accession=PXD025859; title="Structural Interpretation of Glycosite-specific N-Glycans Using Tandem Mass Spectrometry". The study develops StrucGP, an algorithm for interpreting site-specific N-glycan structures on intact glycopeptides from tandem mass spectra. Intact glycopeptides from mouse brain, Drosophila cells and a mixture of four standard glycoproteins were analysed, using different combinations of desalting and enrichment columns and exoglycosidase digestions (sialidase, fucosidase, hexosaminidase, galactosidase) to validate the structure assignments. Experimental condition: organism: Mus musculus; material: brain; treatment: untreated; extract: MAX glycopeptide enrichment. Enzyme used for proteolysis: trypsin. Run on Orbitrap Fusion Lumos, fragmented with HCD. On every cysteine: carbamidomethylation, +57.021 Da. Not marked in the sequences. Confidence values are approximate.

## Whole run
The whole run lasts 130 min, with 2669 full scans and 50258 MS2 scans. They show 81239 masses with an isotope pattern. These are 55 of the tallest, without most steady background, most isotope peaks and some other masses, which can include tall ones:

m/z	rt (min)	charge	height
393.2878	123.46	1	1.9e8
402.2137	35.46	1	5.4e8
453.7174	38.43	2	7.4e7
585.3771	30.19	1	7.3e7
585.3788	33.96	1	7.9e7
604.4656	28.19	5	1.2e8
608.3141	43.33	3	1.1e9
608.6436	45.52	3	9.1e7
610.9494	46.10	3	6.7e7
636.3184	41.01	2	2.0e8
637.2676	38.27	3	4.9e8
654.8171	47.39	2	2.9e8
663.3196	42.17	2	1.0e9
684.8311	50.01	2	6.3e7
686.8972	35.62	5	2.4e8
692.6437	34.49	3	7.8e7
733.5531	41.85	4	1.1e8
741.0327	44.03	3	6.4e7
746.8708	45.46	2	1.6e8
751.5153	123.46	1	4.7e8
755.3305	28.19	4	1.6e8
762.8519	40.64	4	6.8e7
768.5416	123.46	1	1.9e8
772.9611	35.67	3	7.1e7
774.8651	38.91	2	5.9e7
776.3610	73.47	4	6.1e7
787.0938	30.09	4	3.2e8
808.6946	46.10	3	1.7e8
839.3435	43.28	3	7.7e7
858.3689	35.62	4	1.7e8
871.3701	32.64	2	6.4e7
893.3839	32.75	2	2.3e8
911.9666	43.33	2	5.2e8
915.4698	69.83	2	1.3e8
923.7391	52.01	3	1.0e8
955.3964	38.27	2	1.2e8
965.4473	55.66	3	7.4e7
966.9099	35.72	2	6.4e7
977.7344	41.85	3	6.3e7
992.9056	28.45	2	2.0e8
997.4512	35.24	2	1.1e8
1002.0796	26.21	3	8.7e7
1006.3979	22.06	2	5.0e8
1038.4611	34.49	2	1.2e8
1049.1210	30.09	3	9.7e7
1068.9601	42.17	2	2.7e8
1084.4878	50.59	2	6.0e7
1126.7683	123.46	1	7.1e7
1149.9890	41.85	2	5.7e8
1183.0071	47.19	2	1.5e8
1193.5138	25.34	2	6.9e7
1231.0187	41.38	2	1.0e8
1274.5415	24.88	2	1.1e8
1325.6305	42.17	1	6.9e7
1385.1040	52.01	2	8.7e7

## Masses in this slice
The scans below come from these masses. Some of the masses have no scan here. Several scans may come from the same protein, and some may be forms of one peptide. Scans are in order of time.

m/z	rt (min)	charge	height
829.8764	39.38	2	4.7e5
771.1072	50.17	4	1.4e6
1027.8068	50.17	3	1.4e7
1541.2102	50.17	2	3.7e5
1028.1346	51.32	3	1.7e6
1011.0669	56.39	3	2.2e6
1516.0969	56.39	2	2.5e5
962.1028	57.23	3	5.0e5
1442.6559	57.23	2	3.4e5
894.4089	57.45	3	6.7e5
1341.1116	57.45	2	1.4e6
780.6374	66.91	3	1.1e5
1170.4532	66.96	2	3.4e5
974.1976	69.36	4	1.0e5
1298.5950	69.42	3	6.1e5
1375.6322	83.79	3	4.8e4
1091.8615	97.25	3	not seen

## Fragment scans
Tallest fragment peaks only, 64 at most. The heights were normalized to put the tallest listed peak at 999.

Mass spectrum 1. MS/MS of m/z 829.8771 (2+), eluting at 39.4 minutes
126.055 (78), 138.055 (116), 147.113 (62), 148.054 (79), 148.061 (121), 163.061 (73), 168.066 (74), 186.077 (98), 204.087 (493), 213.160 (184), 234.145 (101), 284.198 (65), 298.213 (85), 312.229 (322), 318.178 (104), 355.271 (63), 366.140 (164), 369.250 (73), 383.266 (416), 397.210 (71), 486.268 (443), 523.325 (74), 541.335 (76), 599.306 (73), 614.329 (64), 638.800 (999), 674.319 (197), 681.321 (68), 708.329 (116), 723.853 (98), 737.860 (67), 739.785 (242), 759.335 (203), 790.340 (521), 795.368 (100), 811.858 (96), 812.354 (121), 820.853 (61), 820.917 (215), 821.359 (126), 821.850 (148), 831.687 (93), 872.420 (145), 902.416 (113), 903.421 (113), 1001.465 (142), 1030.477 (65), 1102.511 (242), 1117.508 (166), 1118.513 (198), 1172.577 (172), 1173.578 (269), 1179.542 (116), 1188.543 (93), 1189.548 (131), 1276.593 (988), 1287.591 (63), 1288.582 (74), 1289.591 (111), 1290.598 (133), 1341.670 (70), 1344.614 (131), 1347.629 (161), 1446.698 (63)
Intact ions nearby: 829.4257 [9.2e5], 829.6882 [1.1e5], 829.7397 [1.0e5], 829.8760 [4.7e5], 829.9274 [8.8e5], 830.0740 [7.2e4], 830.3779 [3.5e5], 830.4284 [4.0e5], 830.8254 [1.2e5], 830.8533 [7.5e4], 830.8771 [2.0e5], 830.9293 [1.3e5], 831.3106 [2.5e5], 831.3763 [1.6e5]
Suggested sequence: ENAGGQTEICTTYSK
Posterior probability: 0.90
From: Phagosome assembly factor 1 (Phaf1, Q922R1)
Fragment annotation:
  147.11 y1
  234.15 y2
  397.21 y3
  599.31 y5
  759.34 y6
  872.42 y7
  1001.47 y8
  1102.51 y9
  1287.59 y11
  1344.61 y12
  708.33 y13^2
  821.36 p-NH3^2
Likely interfering peptide: ALLATASQCQQPAGNK [z=2] - b3 298.21, y3 318.18, b4 369.25, y5 486.27, b6 541.34, y6 614.33, y8 902.42, y9 1030.48, y10 1117.51, b11 1172.58, y11 1188.54, y12 1289.59

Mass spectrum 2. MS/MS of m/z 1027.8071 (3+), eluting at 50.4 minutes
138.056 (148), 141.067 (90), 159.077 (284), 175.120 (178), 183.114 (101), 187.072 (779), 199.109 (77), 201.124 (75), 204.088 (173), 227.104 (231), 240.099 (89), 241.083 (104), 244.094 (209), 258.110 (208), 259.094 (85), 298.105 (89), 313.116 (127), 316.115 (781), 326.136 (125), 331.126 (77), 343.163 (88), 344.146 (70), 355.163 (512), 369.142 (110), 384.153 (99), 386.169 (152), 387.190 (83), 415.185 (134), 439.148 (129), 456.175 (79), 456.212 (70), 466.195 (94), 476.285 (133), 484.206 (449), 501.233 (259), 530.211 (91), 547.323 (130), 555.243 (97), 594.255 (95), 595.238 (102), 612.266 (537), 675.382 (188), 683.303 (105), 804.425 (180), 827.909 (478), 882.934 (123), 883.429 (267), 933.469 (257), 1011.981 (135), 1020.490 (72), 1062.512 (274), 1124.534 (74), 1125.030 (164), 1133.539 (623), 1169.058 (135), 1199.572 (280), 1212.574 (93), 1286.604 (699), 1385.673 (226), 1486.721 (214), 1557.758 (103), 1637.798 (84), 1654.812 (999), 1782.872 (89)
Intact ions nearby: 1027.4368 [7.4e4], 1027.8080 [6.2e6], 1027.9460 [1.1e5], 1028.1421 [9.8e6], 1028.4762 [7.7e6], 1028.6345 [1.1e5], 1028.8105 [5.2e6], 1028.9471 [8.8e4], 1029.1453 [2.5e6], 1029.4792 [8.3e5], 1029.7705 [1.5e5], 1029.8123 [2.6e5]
Suggested sequence: GEEVDQSAPEQEQPATVSHEEEQASTIR
Posterior probability: 0.99
From: Band 4.1-like protein 3 (Epb41l3, Q9WV92)
Fragment annotation:
  175.12 y1
  476.29 y4
  547.32 y5
  675.38 y6
  804.43 y7
  933.47 y8
  1062.51 y9
  1199.57 y10
  1286.60 y11
  1385.67 y12
  1486.72 y13
  1557.76 y14
  1654.81 y15
  827.91 y15^2
  1782.87 y16
  1020.49 y18^2
  1133.54 y20^2
  1169.06 y21^2
  1212.57 y22^2
  187.07 b2
  316.12 b3
  415.19 b4
  530.21 b5
  1637.80 y15-NH3
  882.93 y16-H2O^2
  883.43 y16-NH3^2
  1011.98 y18-NH3^2
  1124.53 y20-H2O^2
  1125.03 y20-NH3^2
  298.11 b3-H2O
  159.08 a2
  387.19 a4
  183.11 internal-TV-H2O
  199.11 internal-PE-CO
  201.12 internal-TV
  227.10 internal-PE
  240.10 internal-EQ-H2O
  241.08 internal-EE-H2O
  244.09 internal-DQ
  258.11 internal-EQ
  259.09 internal-EE
  313.12 internal-DQS-H2O
  326.14 internal-EVD-H2O
  331.13 internal-DQS
  343.16 internal-VDQ
  344.15 internal-EVD
  355.16 internal-PEQ
  386.17 internal-QEQ
  484.21 internal-PEQE
  612.27 internal-PEQEQ

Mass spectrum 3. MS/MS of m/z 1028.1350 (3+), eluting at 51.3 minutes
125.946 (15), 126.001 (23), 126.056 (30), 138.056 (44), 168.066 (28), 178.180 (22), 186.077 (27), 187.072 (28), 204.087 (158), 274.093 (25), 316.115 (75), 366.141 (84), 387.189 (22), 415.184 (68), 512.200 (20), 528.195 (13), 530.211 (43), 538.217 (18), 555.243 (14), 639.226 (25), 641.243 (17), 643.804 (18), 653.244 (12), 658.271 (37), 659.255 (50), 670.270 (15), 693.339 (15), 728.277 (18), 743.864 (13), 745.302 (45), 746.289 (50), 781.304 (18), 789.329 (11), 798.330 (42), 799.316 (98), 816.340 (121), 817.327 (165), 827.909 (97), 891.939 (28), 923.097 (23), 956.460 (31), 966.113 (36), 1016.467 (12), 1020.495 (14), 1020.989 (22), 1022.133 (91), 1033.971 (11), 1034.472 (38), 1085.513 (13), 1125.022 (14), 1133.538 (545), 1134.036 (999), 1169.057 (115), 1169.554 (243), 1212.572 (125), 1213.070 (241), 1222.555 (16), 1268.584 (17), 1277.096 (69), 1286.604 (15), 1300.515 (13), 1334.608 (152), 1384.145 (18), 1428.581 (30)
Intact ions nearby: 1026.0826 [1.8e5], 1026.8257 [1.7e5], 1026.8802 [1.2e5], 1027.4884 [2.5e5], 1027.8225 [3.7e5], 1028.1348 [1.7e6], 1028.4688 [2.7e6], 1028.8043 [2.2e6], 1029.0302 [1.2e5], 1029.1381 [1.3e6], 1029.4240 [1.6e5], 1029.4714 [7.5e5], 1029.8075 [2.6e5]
Against scan 2, the neutral mass is about 0.98 Da heavier. Recurring here: that scan's b2, b3, b4, b5, y11 and y15^2. Moved by the same mass, divided by the ion's charge: scan 2's y18^2 to 1020.99, y20^2 to 1134.04, y21^2 to 1169.55, y22^2 to 1213.07.
Suggested sequence: GEEVDQSAPEQ[Deamidated]EQPATVSHEEEQASTIR
Posterior probability: 0.50
Other contenders: GEEVDQ[Deamidated]SAPEQEQPATVSHEEEQASTIR - 0.45
Localization is not certain.
From: Band 4.1-like protein 3 (Epb41l3, Q9WV92)
Fragment annotation for the first candidate:
  1286.60 y11
  643.80 y11^2
  693.34 y12^2
  743.86 y13^2
  827.91 y15^2
  891.94 y16^2
  956.46 y17^2
  1020.99 y18^2
  1085.51 y19^2
  1134.04 y20^2
  1169.55 y21^2
  1213.07 y22^2
  1277.10 y23^2
  1334.61 y24^2
  1384.15 y25^2
  923.10 y25^3
  966.11 y26^3
  187.07 b2
  316.12 b3
  415.18 b4
  530.21 b5
  658.27 b6
  745.30 b7
  816.34 b8
  1300.52 b12
  1428.58 b13
  1268.58 y11-H2O
  1125.02 y20-H2O^2
  512.20 b5-H2O
  641.24 b6-NH3
  728.28 b7-NH3
  798.33 b8-H2O
  799.32 b8-NH3
  387.19 a4
  1022.13 p-H2O^3

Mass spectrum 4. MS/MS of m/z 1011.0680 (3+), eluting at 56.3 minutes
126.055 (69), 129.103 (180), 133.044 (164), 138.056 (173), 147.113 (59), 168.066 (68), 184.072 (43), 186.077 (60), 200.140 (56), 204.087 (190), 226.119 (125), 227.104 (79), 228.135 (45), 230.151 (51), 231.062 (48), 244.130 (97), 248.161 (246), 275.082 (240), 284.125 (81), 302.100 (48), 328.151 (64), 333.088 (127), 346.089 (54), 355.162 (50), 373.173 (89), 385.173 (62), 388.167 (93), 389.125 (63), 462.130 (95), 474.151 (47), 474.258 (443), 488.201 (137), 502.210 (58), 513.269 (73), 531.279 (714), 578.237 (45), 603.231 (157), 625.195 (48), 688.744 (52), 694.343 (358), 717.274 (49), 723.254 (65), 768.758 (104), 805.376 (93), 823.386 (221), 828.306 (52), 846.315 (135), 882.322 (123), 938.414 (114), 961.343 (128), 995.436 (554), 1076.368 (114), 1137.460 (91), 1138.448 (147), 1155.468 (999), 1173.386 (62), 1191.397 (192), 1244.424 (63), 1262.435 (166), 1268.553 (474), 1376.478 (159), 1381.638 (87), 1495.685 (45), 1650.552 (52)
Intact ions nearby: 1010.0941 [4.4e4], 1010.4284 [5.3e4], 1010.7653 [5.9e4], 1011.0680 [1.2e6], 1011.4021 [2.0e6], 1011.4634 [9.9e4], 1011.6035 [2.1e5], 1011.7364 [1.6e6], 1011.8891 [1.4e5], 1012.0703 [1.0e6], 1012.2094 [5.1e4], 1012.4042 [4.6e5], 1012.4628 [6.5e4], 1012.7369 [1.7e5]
Suggested sequence: DKEDDGGEDDDANCNLICGDEYGPETK
Posterior probability: 0.99
From: ATP-dependent RNA helicase A (Dhx9, O70133)
Fragment annotation:
  147.11 y1
  248.16 y2
  474.26 y4
  531.28 y5
  694.34 y6
  823.39 y7
  938.41 y8
  995.44 y9
  1155.47 y10
  578.24 y10^2
  1268.55 y11
  1381.64 y12
  1495.69 y13
  244.13 b2
  373.17 b3
  488.20 b4
  603.23 b5
  717.27 b7
  846.32 b8
  961.34 b9
  1076.37 b10
  1191.40 b11
  1262.44 b12
  1376.48 b13
  688.74 b13^2
  768.76 b14^2
  1650.55 b15
  882.32 b16^2
  129.10 y1-H2O
  230.15 y2-H2O
  513.27 y5-H2O
  805.38 y7-H2O
  1137.46 y10-H2O
  1138.45 y10-NH3
  226.12 b2-H2O
  227.10 b2-NH3
  355.16 b3-H2O
  828.31 b8-H2O
  1173.39 b11-H2O
  1244.42 b12-H2O
  200.14 internal-NL-CO
  228.14 internal-NL
  231.06 internal-DD
  275.08 internal-NC
  284.13 internal-GPE
  302.10 internal-GED
  328.15 internal-PET
  333.09 internal-CGD
  346.09 internal-DDD
  385.17 internal-GPET
  388.17 internal-CNL
  389.13 internal-NCN
  462.13 internal-CGDE
  502.21 internal-NCNL
  133.04 C(cam) immonium

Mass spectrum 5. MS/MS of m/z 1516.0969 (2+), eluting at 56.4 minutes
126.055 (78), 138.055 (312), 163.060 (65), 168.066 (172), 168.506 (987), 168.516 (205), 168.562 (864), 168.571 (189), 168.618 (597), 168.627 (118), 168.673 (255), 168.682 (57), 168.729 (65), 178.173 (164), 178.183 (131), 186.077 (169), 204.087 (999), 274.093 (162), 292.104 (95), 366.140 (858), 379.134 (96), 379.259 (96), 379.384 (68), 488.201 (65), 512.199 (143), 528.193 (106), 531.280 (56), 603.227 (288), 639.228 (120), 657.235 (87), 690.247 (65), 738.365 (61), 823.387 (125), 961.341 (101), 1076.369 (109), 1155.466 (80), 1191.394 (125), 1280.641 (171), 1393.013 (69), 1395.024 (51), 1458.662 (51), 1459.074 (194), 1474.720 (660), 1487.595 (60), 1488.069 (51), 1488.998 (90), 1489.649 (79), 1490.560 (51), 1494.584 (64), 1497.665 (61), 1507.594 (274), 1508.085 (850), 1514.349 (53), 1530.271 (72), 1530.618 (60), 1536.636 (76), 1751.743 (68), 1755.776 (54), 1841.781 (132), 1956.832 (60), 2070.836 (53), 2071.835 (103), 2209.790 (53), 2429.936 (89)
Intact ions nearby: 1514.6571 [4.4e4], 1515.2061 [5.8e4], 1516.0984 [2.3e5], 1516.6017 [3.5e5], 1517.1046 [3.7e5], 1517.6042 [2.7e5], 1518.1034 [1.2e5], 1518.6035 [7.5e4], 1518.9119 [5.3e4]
The same neutral mass as scan 4, at another charge and at about the same time. Recurring here: that scan's b4, b5, b9, b10, b11, y5, y7 and y10.
Suggested sequence: DKEDDGGEDDDANCNLICGDEYGPETK
Posterior probability: 0.90
From: ATP-dependent RNA helicase A (Dhx9, O70133)
Fragment annotation:
  531.28 y5
  823.39 y7
  1155.47 y10
  2070.84 y18
  488.20 b4
  603.23 b5
  961.34 b9
  1076.37 b10
  1191.39 b11
  1751.74 y15-H2O
  1507.59 p-NH3^2
  1508.09 p-NH3^2 M+1
  2071.84 y18 M+1

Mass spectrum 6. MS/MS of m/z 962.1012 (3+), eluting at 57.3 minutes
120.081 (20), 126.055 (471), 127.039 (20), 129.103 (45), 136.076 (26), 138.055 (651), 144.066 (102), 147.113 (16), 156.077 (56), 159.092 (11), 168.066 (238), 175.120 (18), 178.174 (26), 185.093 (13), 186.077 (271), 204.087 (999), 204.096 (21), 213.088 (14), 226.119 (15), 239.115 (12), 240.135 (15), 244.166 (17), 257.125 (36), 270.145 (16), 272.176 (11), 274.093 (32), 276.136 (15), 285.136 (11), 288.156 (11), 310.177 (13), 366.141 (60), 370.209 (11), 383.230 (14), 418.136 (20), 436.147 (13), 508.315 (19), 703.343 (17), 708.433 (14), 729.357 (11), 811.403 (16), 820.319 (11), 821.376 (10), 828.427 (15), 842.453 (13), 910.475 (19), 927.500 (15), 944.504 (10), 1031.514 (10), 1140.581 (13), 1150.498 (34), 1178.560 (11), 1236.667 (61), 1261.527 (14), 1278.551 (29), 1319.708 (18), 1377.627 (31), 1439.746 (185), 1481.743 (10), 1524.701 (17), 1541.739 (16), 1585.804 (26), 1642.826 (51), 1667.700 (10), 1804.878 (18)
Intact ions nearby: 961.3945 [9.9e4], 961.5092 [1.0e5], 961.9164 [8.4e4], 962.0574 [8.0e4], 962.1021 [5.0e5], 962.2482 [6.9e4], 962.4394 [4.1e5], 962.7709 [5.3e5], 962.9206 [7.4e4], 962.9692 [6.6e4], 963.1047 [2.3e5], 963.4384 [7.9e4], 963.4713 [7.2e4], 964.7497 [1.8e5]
Suggested sequence: WIN[Glycan:HexNAc5Hex3Fuc1]DTVVVYK
Posterior probability: 0.90
From: Inactive dipeptidyl peptidase 10 (Dpp10, Q6NXK7)
Fragment annotation:
  147.11 y1
  310.18 y2
  508.32 y4
  708.43 y6
  729.36 b6
  828.43 b7
  927.50 b8
  129.10 y1-H2O
  811.40 b7-NH3
  910.48 b8-NH3
  272.18 a2
  138.06 ox HexNAc fragment
  144.07 ox HexNAc fragment
  168.07 ox HexNAc-2H2O
  186.08 ox HexNAc-H2O
  204.09 ox HexNAc
  366.14 ox HexHexNAc
  1236.67 Y0
  1439.75 Y1
  1585.80 Y1+Fuc
  1642.83 Y2
  1804.88 Y3
  136.08 Y immonium
  159.09 W immonium

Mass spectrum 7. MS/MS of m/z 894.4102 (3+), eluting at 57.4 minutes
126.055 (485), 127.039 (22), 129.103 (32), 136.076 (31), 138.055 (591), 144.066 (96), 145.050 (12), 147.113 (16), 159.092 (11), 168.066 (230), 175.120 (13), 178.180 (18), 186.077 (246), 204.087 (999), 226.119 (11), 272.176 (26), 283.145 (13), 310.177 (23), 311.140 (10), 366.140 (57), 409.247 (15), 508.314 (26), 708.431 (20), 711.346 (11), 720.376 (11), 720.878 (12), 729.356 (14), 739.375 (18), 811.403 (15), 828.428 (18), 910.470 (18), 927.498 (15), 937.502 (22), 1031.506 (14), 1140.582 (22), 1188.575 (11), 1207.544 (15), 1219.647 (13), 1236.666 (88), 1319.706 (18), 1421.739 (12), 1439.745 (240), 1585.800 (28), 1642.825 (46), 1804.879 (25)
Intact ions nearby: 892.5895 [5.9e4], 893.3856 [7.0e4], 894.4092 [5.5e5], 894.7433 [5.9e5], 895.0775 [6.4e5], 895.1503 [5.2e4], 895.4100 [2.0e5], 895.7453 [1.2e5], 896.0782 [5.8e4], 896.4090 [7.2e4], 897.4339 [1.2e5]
Suggested sequence: WINDTVVVYK plus an N-glycan near 1445 Da; its composition is open
Posterior probability: 0.90
From: Inactive dipeptidyl peptidase 10 (Dpp10, Q6NXK7)
Fragment annotation:
  147.11 y1
  310.18 y2
  409.25 y3
  508.31 y4
  708.43 y6
  937.50 y8
  729.36 b6
  828.43 b7
  927.50 b8
  129.10 y1-H2O
  711.35 b6-H2O
  811.40 b7-NH3
  910.47 b8-NH3
  272.18 a2
  138.06 ox HexNAc fragment
  144.07 ox HexNAc fragment
  168.07 ox HexNAc-2H2O
  186.08 ox HexNAc-H2O
  204.09 ox HexNAc
  366.14 ox HexHexNAc
  720.38 Y1^2
  1236.67 Y0
  1439.75 Y1
  1585.80 Y1+Fuc
  1642.83 Y2
  1804.88 Y3
  136.08 Y immonium
  159.09 W immonium
  720.88 Y1^2 M+1

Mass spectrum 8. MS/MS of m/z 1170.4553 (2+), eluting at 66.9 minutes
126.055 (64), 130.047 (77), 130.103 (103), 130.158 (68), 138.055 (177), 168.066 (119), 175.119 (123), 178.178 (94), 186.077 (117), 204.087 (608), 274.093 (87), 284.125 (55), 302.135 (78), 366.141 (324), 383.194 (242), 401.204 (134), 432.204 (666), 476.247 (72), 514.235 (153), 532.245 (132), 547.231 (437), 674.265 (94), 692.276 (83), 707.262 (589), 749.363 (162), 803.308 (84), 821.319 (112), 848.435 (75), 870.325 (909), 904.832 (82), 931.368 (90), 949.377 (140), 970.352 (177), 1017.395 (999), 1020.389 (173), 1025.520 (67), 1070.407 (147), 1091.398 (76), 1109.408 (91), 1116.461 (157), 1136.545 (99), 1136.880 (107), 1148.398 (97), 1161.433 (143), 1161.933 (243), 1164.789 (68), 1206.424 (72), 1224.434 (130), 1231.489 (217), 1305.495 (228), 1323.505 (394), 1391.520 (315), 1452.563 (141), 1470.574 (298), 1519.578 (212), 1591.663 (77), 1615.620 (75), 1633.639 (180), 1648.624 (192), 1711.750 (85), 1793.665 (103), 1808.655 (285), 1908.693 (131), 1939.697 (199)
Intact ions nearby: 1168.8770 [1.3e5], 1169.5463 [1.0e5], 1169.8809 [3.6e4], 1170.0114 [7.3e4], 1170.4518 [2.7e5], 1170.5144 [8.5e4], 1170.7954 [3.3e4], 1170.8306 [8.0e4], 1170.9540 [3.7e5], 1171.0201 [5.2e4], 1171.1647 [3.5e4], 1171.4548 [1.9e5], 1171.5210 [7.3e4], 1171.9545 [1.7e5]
Suggested sequence: EATVMCEQCDVFYCDPCR
Posterior probability: 0.99
From: E3 ubiquitin-protein ligase TRIM9 (Trim9, Q8C7M3)
Fragment annotation:
  175.12 y1
  432.20 y3
  547.23 y4
  707.26 y5
  870.33 y6
  1017.40 y7
  1116.46 y8
  1231.49 y9
  1391.52 y10
  1519.58 y11
  1648.62 y12
  1808.66 y13
  904.83 y13^2
  1939.70 y14
  970.35 y14^2
  1070.41 y16^2
  302.14 b3
  401.20 b4
  532.25 b5
  692.28 b6
  821.32 b7
  949.38 b8
  1109.41 b9
  1224.43 b10
  1323.51 b11
  1470.57 b12
  1633.64 b13
  1793.67 b14
  1908.69 b15
  284.13 b3-H2O
  383.19 b4-H2O
  514.24 b5-H2O
  674.27 b6-H2O
  803.31 b7-H2O
  931.37 b8-H2O
  1091.40 b9-H2O
  1206.42 b10-H2O
  1305.50 b11-H2O
  1452.56 b12-H2O
  1615.62 b13-H2O
  1161.93 p-NH3^2

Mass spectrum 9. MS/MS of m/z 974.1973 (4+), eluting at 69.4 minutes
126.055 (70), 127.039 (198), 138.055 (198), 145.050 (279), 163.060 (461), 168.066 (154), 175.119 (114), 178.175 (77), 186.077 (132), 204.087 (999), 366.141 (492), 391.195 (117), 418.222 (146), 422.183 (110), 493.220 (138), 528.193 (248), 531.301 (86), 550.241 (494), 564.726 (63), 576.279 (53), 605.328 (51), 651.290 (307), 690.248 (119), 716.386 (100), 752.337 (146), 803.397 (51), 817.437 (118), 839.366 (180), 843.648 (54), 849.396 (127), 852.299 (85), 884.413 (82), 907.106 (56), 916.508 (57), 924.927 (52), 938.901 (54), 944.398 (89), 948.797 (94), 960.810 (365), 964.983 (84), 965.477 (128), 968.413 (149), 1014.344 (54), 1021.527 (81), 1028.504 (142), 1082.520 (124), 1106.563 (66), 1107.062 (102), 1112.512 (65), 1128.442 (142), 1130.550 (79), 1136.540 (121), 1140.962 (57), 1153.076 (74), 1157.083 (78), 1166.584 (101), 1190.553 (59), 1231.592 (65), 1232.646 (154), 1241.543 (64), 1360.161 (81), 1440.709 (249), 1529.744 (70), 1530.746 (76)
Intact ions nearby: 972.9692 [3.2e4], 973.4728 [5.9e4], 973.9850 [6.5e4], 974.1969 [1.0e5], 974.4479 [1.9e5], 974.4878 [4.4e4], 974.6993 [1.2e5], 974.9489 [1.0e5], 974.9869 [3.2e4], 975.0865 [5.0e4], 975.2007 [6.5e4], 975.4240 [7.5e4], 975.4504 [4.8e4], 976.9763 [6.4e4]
Suggested sequence: WLNRPQN[Glycan:HexNAc2Hex5]ISILTLCESTTGACSR
Posterior probability: 0.90
From: Inactive dipeptidyl peptidase 10 (Dpp10, Q6NXK7)
Fragment annotation:
  175.12 y1
  422.18 y3
  493.22 y4
  550.24 y5
  651.29 y6
  752.34 y7
  839.37 y8
  968.41 y9
  1128.44 y10
  564.73 y10^2
  138.06 ox HexNAc fragment
  168.07 ox HexNAc-2H2O
  186.08 ox HexNAc-H2O
  204.09 ox HexNAc
  366.14 ox HexHexNAc
  528.19 ox Hex2HexNAc
  960.81 Y1^3
  1028.50 Y2^3
  1082.52 Y3^3
  1136.54 Y4^3
  1190.55 Y5^3
  1440.71 Y1^2

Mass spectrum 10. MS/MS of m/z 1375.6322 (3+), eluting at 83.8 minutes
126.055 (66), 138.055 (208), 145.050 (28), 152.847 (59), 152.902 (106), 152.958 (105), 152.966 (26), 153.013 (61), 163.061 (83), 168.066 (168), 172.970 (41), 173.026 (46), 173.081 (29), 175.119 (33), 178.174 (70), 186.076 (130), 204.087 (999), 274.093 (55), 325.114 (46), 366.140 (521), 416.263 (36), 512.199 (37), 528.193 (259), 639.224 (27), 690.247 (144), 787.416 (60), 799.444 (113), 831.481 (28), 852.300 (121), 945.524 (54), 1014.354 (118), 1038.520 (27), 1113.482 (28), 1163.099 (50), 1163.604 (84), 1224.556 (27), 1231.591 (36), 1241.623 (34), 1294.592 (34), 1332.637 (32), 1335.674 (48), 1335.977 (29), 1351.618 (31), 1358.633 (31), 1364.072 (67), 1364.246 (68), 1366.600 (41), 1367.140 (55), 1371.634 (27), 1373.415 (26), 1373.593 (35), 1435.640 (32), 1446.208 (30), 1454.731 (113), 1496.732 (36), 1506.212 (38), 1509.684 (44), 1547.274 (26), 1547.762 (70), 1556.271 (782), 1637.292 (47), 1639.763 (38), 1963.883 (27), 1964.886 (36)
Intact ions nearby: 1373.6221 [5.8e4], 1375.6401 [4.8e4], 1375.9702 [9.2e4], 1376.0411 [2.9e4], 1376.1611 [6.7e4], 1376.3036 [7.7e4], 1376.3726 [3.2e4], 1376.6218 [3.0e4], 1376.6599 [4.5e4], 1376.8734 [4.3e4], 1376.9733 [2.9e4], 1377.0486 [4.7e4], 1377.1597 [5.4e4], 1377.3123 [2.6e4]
Suggested sequence: VPFIFNINPATTN[Glycan:HexNAc2Hex5]FTGSCQPQSAQLR
Posterior probability: 0.90
From: Lysosome-associated membrane glycoprotein 2 (Lamp2, P17047)
Fragment annotation:
  175.12 y1
  416.26 y3
  799.44 y7
  1231.59 y11
  1332.64 y12
  831.48 b7
  945.52 b8
  138.06 ox HexNAc fragment
  168.07 ox HexNAc-2H2O
  186.08 ox HexNAc-H2O
  204.09 ox HexNAc
  366.14 ox HexHexNAc
  528.19 ox Hex2HexNAc
  1454.73 Y0^2
  1556.27 Y1^2

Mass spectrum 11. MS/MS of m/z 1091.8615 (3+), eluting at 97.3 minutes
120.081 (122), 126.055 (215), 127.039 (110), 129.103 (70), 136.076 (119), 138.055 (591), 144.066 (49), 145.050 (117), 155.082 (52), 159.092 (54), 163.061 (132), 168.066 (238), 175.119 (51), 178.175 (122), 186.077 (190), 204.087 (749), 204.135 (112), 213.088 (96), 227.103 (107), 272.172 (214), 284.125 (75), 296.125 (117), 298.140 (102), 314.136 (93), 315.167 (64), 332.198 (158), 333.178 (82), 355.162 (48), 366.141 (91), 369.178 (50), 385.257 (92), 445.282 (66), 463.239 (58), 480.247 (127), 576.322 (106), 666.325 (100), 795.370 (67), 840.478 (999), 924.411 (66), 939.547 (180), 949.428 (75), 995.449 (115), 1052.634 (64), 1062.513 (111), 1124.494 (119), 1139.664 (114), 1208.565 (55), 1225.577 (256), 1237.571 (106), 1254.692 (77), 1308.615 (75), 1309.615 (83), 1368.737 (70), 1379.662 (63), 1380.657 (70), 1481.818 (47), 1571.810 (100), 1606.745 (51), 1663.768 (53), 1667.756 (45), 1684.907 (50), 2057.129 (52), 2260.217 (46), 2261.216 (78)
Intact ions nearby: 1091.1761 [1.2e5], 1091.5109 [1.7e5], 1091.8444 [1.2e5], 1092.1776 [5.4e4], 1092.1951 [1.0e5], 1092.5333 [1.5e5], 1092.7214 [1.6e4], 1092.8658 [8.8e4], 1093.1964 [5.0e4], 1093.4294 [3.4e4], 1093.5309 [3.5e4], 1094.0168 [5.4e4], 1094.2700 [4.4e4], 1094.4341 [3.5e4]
Suggested sequence: LAFLMIN[Glycan:HexNAc2Hex5]DSLVPNMIIPR
Posterior probability: 0.90
From: Inactive dipeptidyl peptidase 10 (Dpp10, Q6NXK7)
Fragment annotation:
  175.12 y1
  272.17 y2
  385.26 y3
  840.48 y7
  939.55 y8
  1052.63 y9
  1139.66 y10
  1254.69 y11
  1368.74 y12
  1481.82 y13
  332.20 b3
  445.28 b4
  576.32 b5
  138.06 ox HexNAc fragment
  144.07 ox HexNAc fragment
  168.07 ox HexNAc-2H2O
  186.08 ox HexNAc-H2O
  204.09 ox HexNAc
  366.14 ox HexHexNAc
  2057.13 Y0
  2260.22 Y1
  463.24 internal-AFLM
  120.08 F immonium
  2261.22 Y1 M+1

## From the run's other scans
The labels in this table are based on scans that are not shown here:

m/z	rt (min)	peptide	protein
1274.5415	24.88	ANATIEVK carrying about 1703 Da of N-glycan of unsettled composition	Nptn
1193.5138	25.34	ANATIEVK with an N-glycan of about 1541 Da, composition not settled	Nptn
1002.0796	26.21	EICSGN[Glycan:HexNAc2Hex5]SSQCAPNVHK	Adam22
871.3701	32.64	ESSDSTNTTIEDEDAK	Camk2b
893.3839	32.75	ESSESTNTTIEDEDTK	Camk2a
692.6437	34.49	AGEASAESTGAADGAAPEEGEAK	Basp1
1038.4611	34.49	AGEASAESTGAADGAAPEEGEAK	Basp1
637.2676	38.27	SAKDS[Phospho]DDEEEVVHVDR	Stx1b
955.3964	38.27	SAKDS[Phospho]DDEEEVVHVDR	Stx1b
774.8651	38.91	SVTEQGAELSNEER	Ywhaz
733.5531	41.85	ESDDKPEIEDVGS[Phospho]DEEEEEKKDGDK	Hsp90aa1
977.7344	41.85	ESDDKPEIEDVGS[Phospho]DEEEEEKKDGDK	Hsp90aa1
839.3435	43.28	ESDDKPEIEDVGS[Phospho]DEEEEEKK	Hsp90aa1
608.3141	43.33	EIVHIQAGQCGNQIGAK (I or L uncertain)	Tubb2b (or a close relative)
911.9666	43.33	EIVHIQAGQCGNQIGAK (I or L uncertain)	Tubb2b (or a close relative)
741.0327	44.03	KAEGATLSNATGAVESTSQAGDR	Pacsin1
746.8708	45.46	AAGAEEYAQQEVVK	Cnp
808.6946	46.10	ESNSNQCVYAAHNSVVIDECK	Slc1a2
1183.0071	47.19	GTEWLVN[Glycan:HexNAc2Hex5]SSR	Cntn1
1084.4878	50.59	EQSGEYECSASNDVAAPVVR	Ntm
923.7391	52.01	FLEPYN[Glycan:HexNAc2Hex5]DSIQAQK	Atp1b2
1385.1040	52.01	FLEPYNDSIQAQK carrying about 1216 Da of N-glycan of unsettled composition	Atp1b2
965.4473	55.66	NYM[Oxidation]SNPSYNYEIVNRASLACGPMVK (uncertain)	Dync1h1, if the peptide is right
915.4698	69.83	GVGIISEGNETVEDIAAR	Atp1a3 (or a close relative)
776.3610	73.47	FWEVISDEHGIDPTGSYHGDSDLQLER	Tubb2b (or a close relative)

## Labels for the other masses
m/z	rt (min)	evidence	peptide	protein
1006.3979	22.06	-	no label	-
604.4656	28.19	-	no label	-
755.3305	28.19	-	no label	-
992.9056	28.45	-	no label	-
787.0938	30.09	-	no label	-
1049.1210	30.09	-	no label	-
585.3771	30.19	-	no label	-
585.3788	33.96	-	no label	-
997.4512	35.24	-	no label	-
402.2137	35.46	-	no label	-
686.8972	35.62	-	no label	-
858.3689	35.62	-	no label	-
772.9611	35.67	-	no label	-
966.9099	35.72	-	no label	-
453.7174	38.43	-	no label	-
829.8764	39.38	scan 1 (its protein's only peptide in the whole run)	ENAGGQTEICTTYSK	Phaf1 (rests on one peptide)
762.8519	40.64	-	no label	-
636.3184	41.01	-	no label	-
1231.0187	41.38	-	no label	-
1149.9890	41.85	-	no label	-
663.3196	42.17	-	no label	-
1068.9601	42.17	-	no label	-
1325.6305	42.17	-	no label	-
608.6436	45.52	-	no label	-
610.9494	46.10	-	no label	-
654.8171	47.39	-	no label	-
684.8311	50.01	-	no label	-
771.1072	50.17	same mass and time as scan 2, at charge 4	GEEVDQSAPEQEQPATVSHEEEQASTIR	Epb41l3
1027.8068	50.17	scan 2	GEEVDQSAPEQEQPATVSHEEEQASTIR	Epb41l3
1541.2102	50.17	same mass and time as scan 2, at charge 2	GEEVDQSAPEQEQPATVSHEEEQASTIR	Epb41l3
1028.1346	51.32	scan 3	GEEVDQSAPEQ[Deamidated]EQPATVSHEEEQASTIR (site uncertain)	Epb41l3
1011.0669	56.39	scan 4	DKEDDGGEDDDANCNLICGDEYGPETK	Dhx9
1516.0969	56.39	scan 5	DKEDDGGEDDDANCNLICGDEYGPETK	Dhx9
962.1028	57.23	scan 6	WIN[Glycan:HexNAc5Hex3Fuc1]DTVVVYK	Dpp10
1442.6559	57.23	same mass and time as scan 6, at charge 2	WIN[Glycan:HexNAc5Hex3Fuc1]DTVVVYK	Dpp10
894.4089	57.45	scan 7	WINDTVVVYK with an N-glycan of about 1445 Da, composition not settled	Dpp10
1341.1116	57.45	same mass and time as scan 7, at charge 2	WINDTVVVYK carrying about 1445 Da of N-glycan of unsettled composition	Dpp10
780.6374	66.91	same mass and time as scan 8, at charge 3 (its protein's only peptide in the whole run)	EATVMCEQCDVFYCDPCR	Trim9 (rests on one peptide)
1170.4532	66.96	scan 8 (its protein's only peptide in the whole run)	EATVMCEQCDVFYCDPCR	Trim9 (rests on one peptide)
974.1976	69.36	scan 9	WLNRPQN[Glycan:HexNAc2Hex5]ISILTLCESTTGACSR	Dpp10
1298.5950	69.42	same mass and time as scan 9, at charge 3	WLNRPQN[Glycan:HexNAc2Hex5]ISILTLCESTTGACSR	Dpp10
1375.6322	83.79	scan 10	VPFIFNINPATTN[Glycan:HexNAc2Hex5]FTGSCQPQSAQLR	Lamp2
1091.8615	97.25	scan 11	LAFLMIN[Glycan:HexNAc2Hex5]DSLVPNMIIPR	Dpp10
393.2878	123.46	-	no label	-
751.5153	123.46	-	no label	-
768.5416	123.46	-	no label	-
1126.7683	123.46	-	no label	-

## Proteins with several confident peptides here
- Scans 6, 7, 9 and 11: 3 peptides of Inactive dipeptidyl peptidase 10 (Dpp10, Q6NXK7). These scans cover residues 89-98, 252-269 and 337-359 of its 797 residues.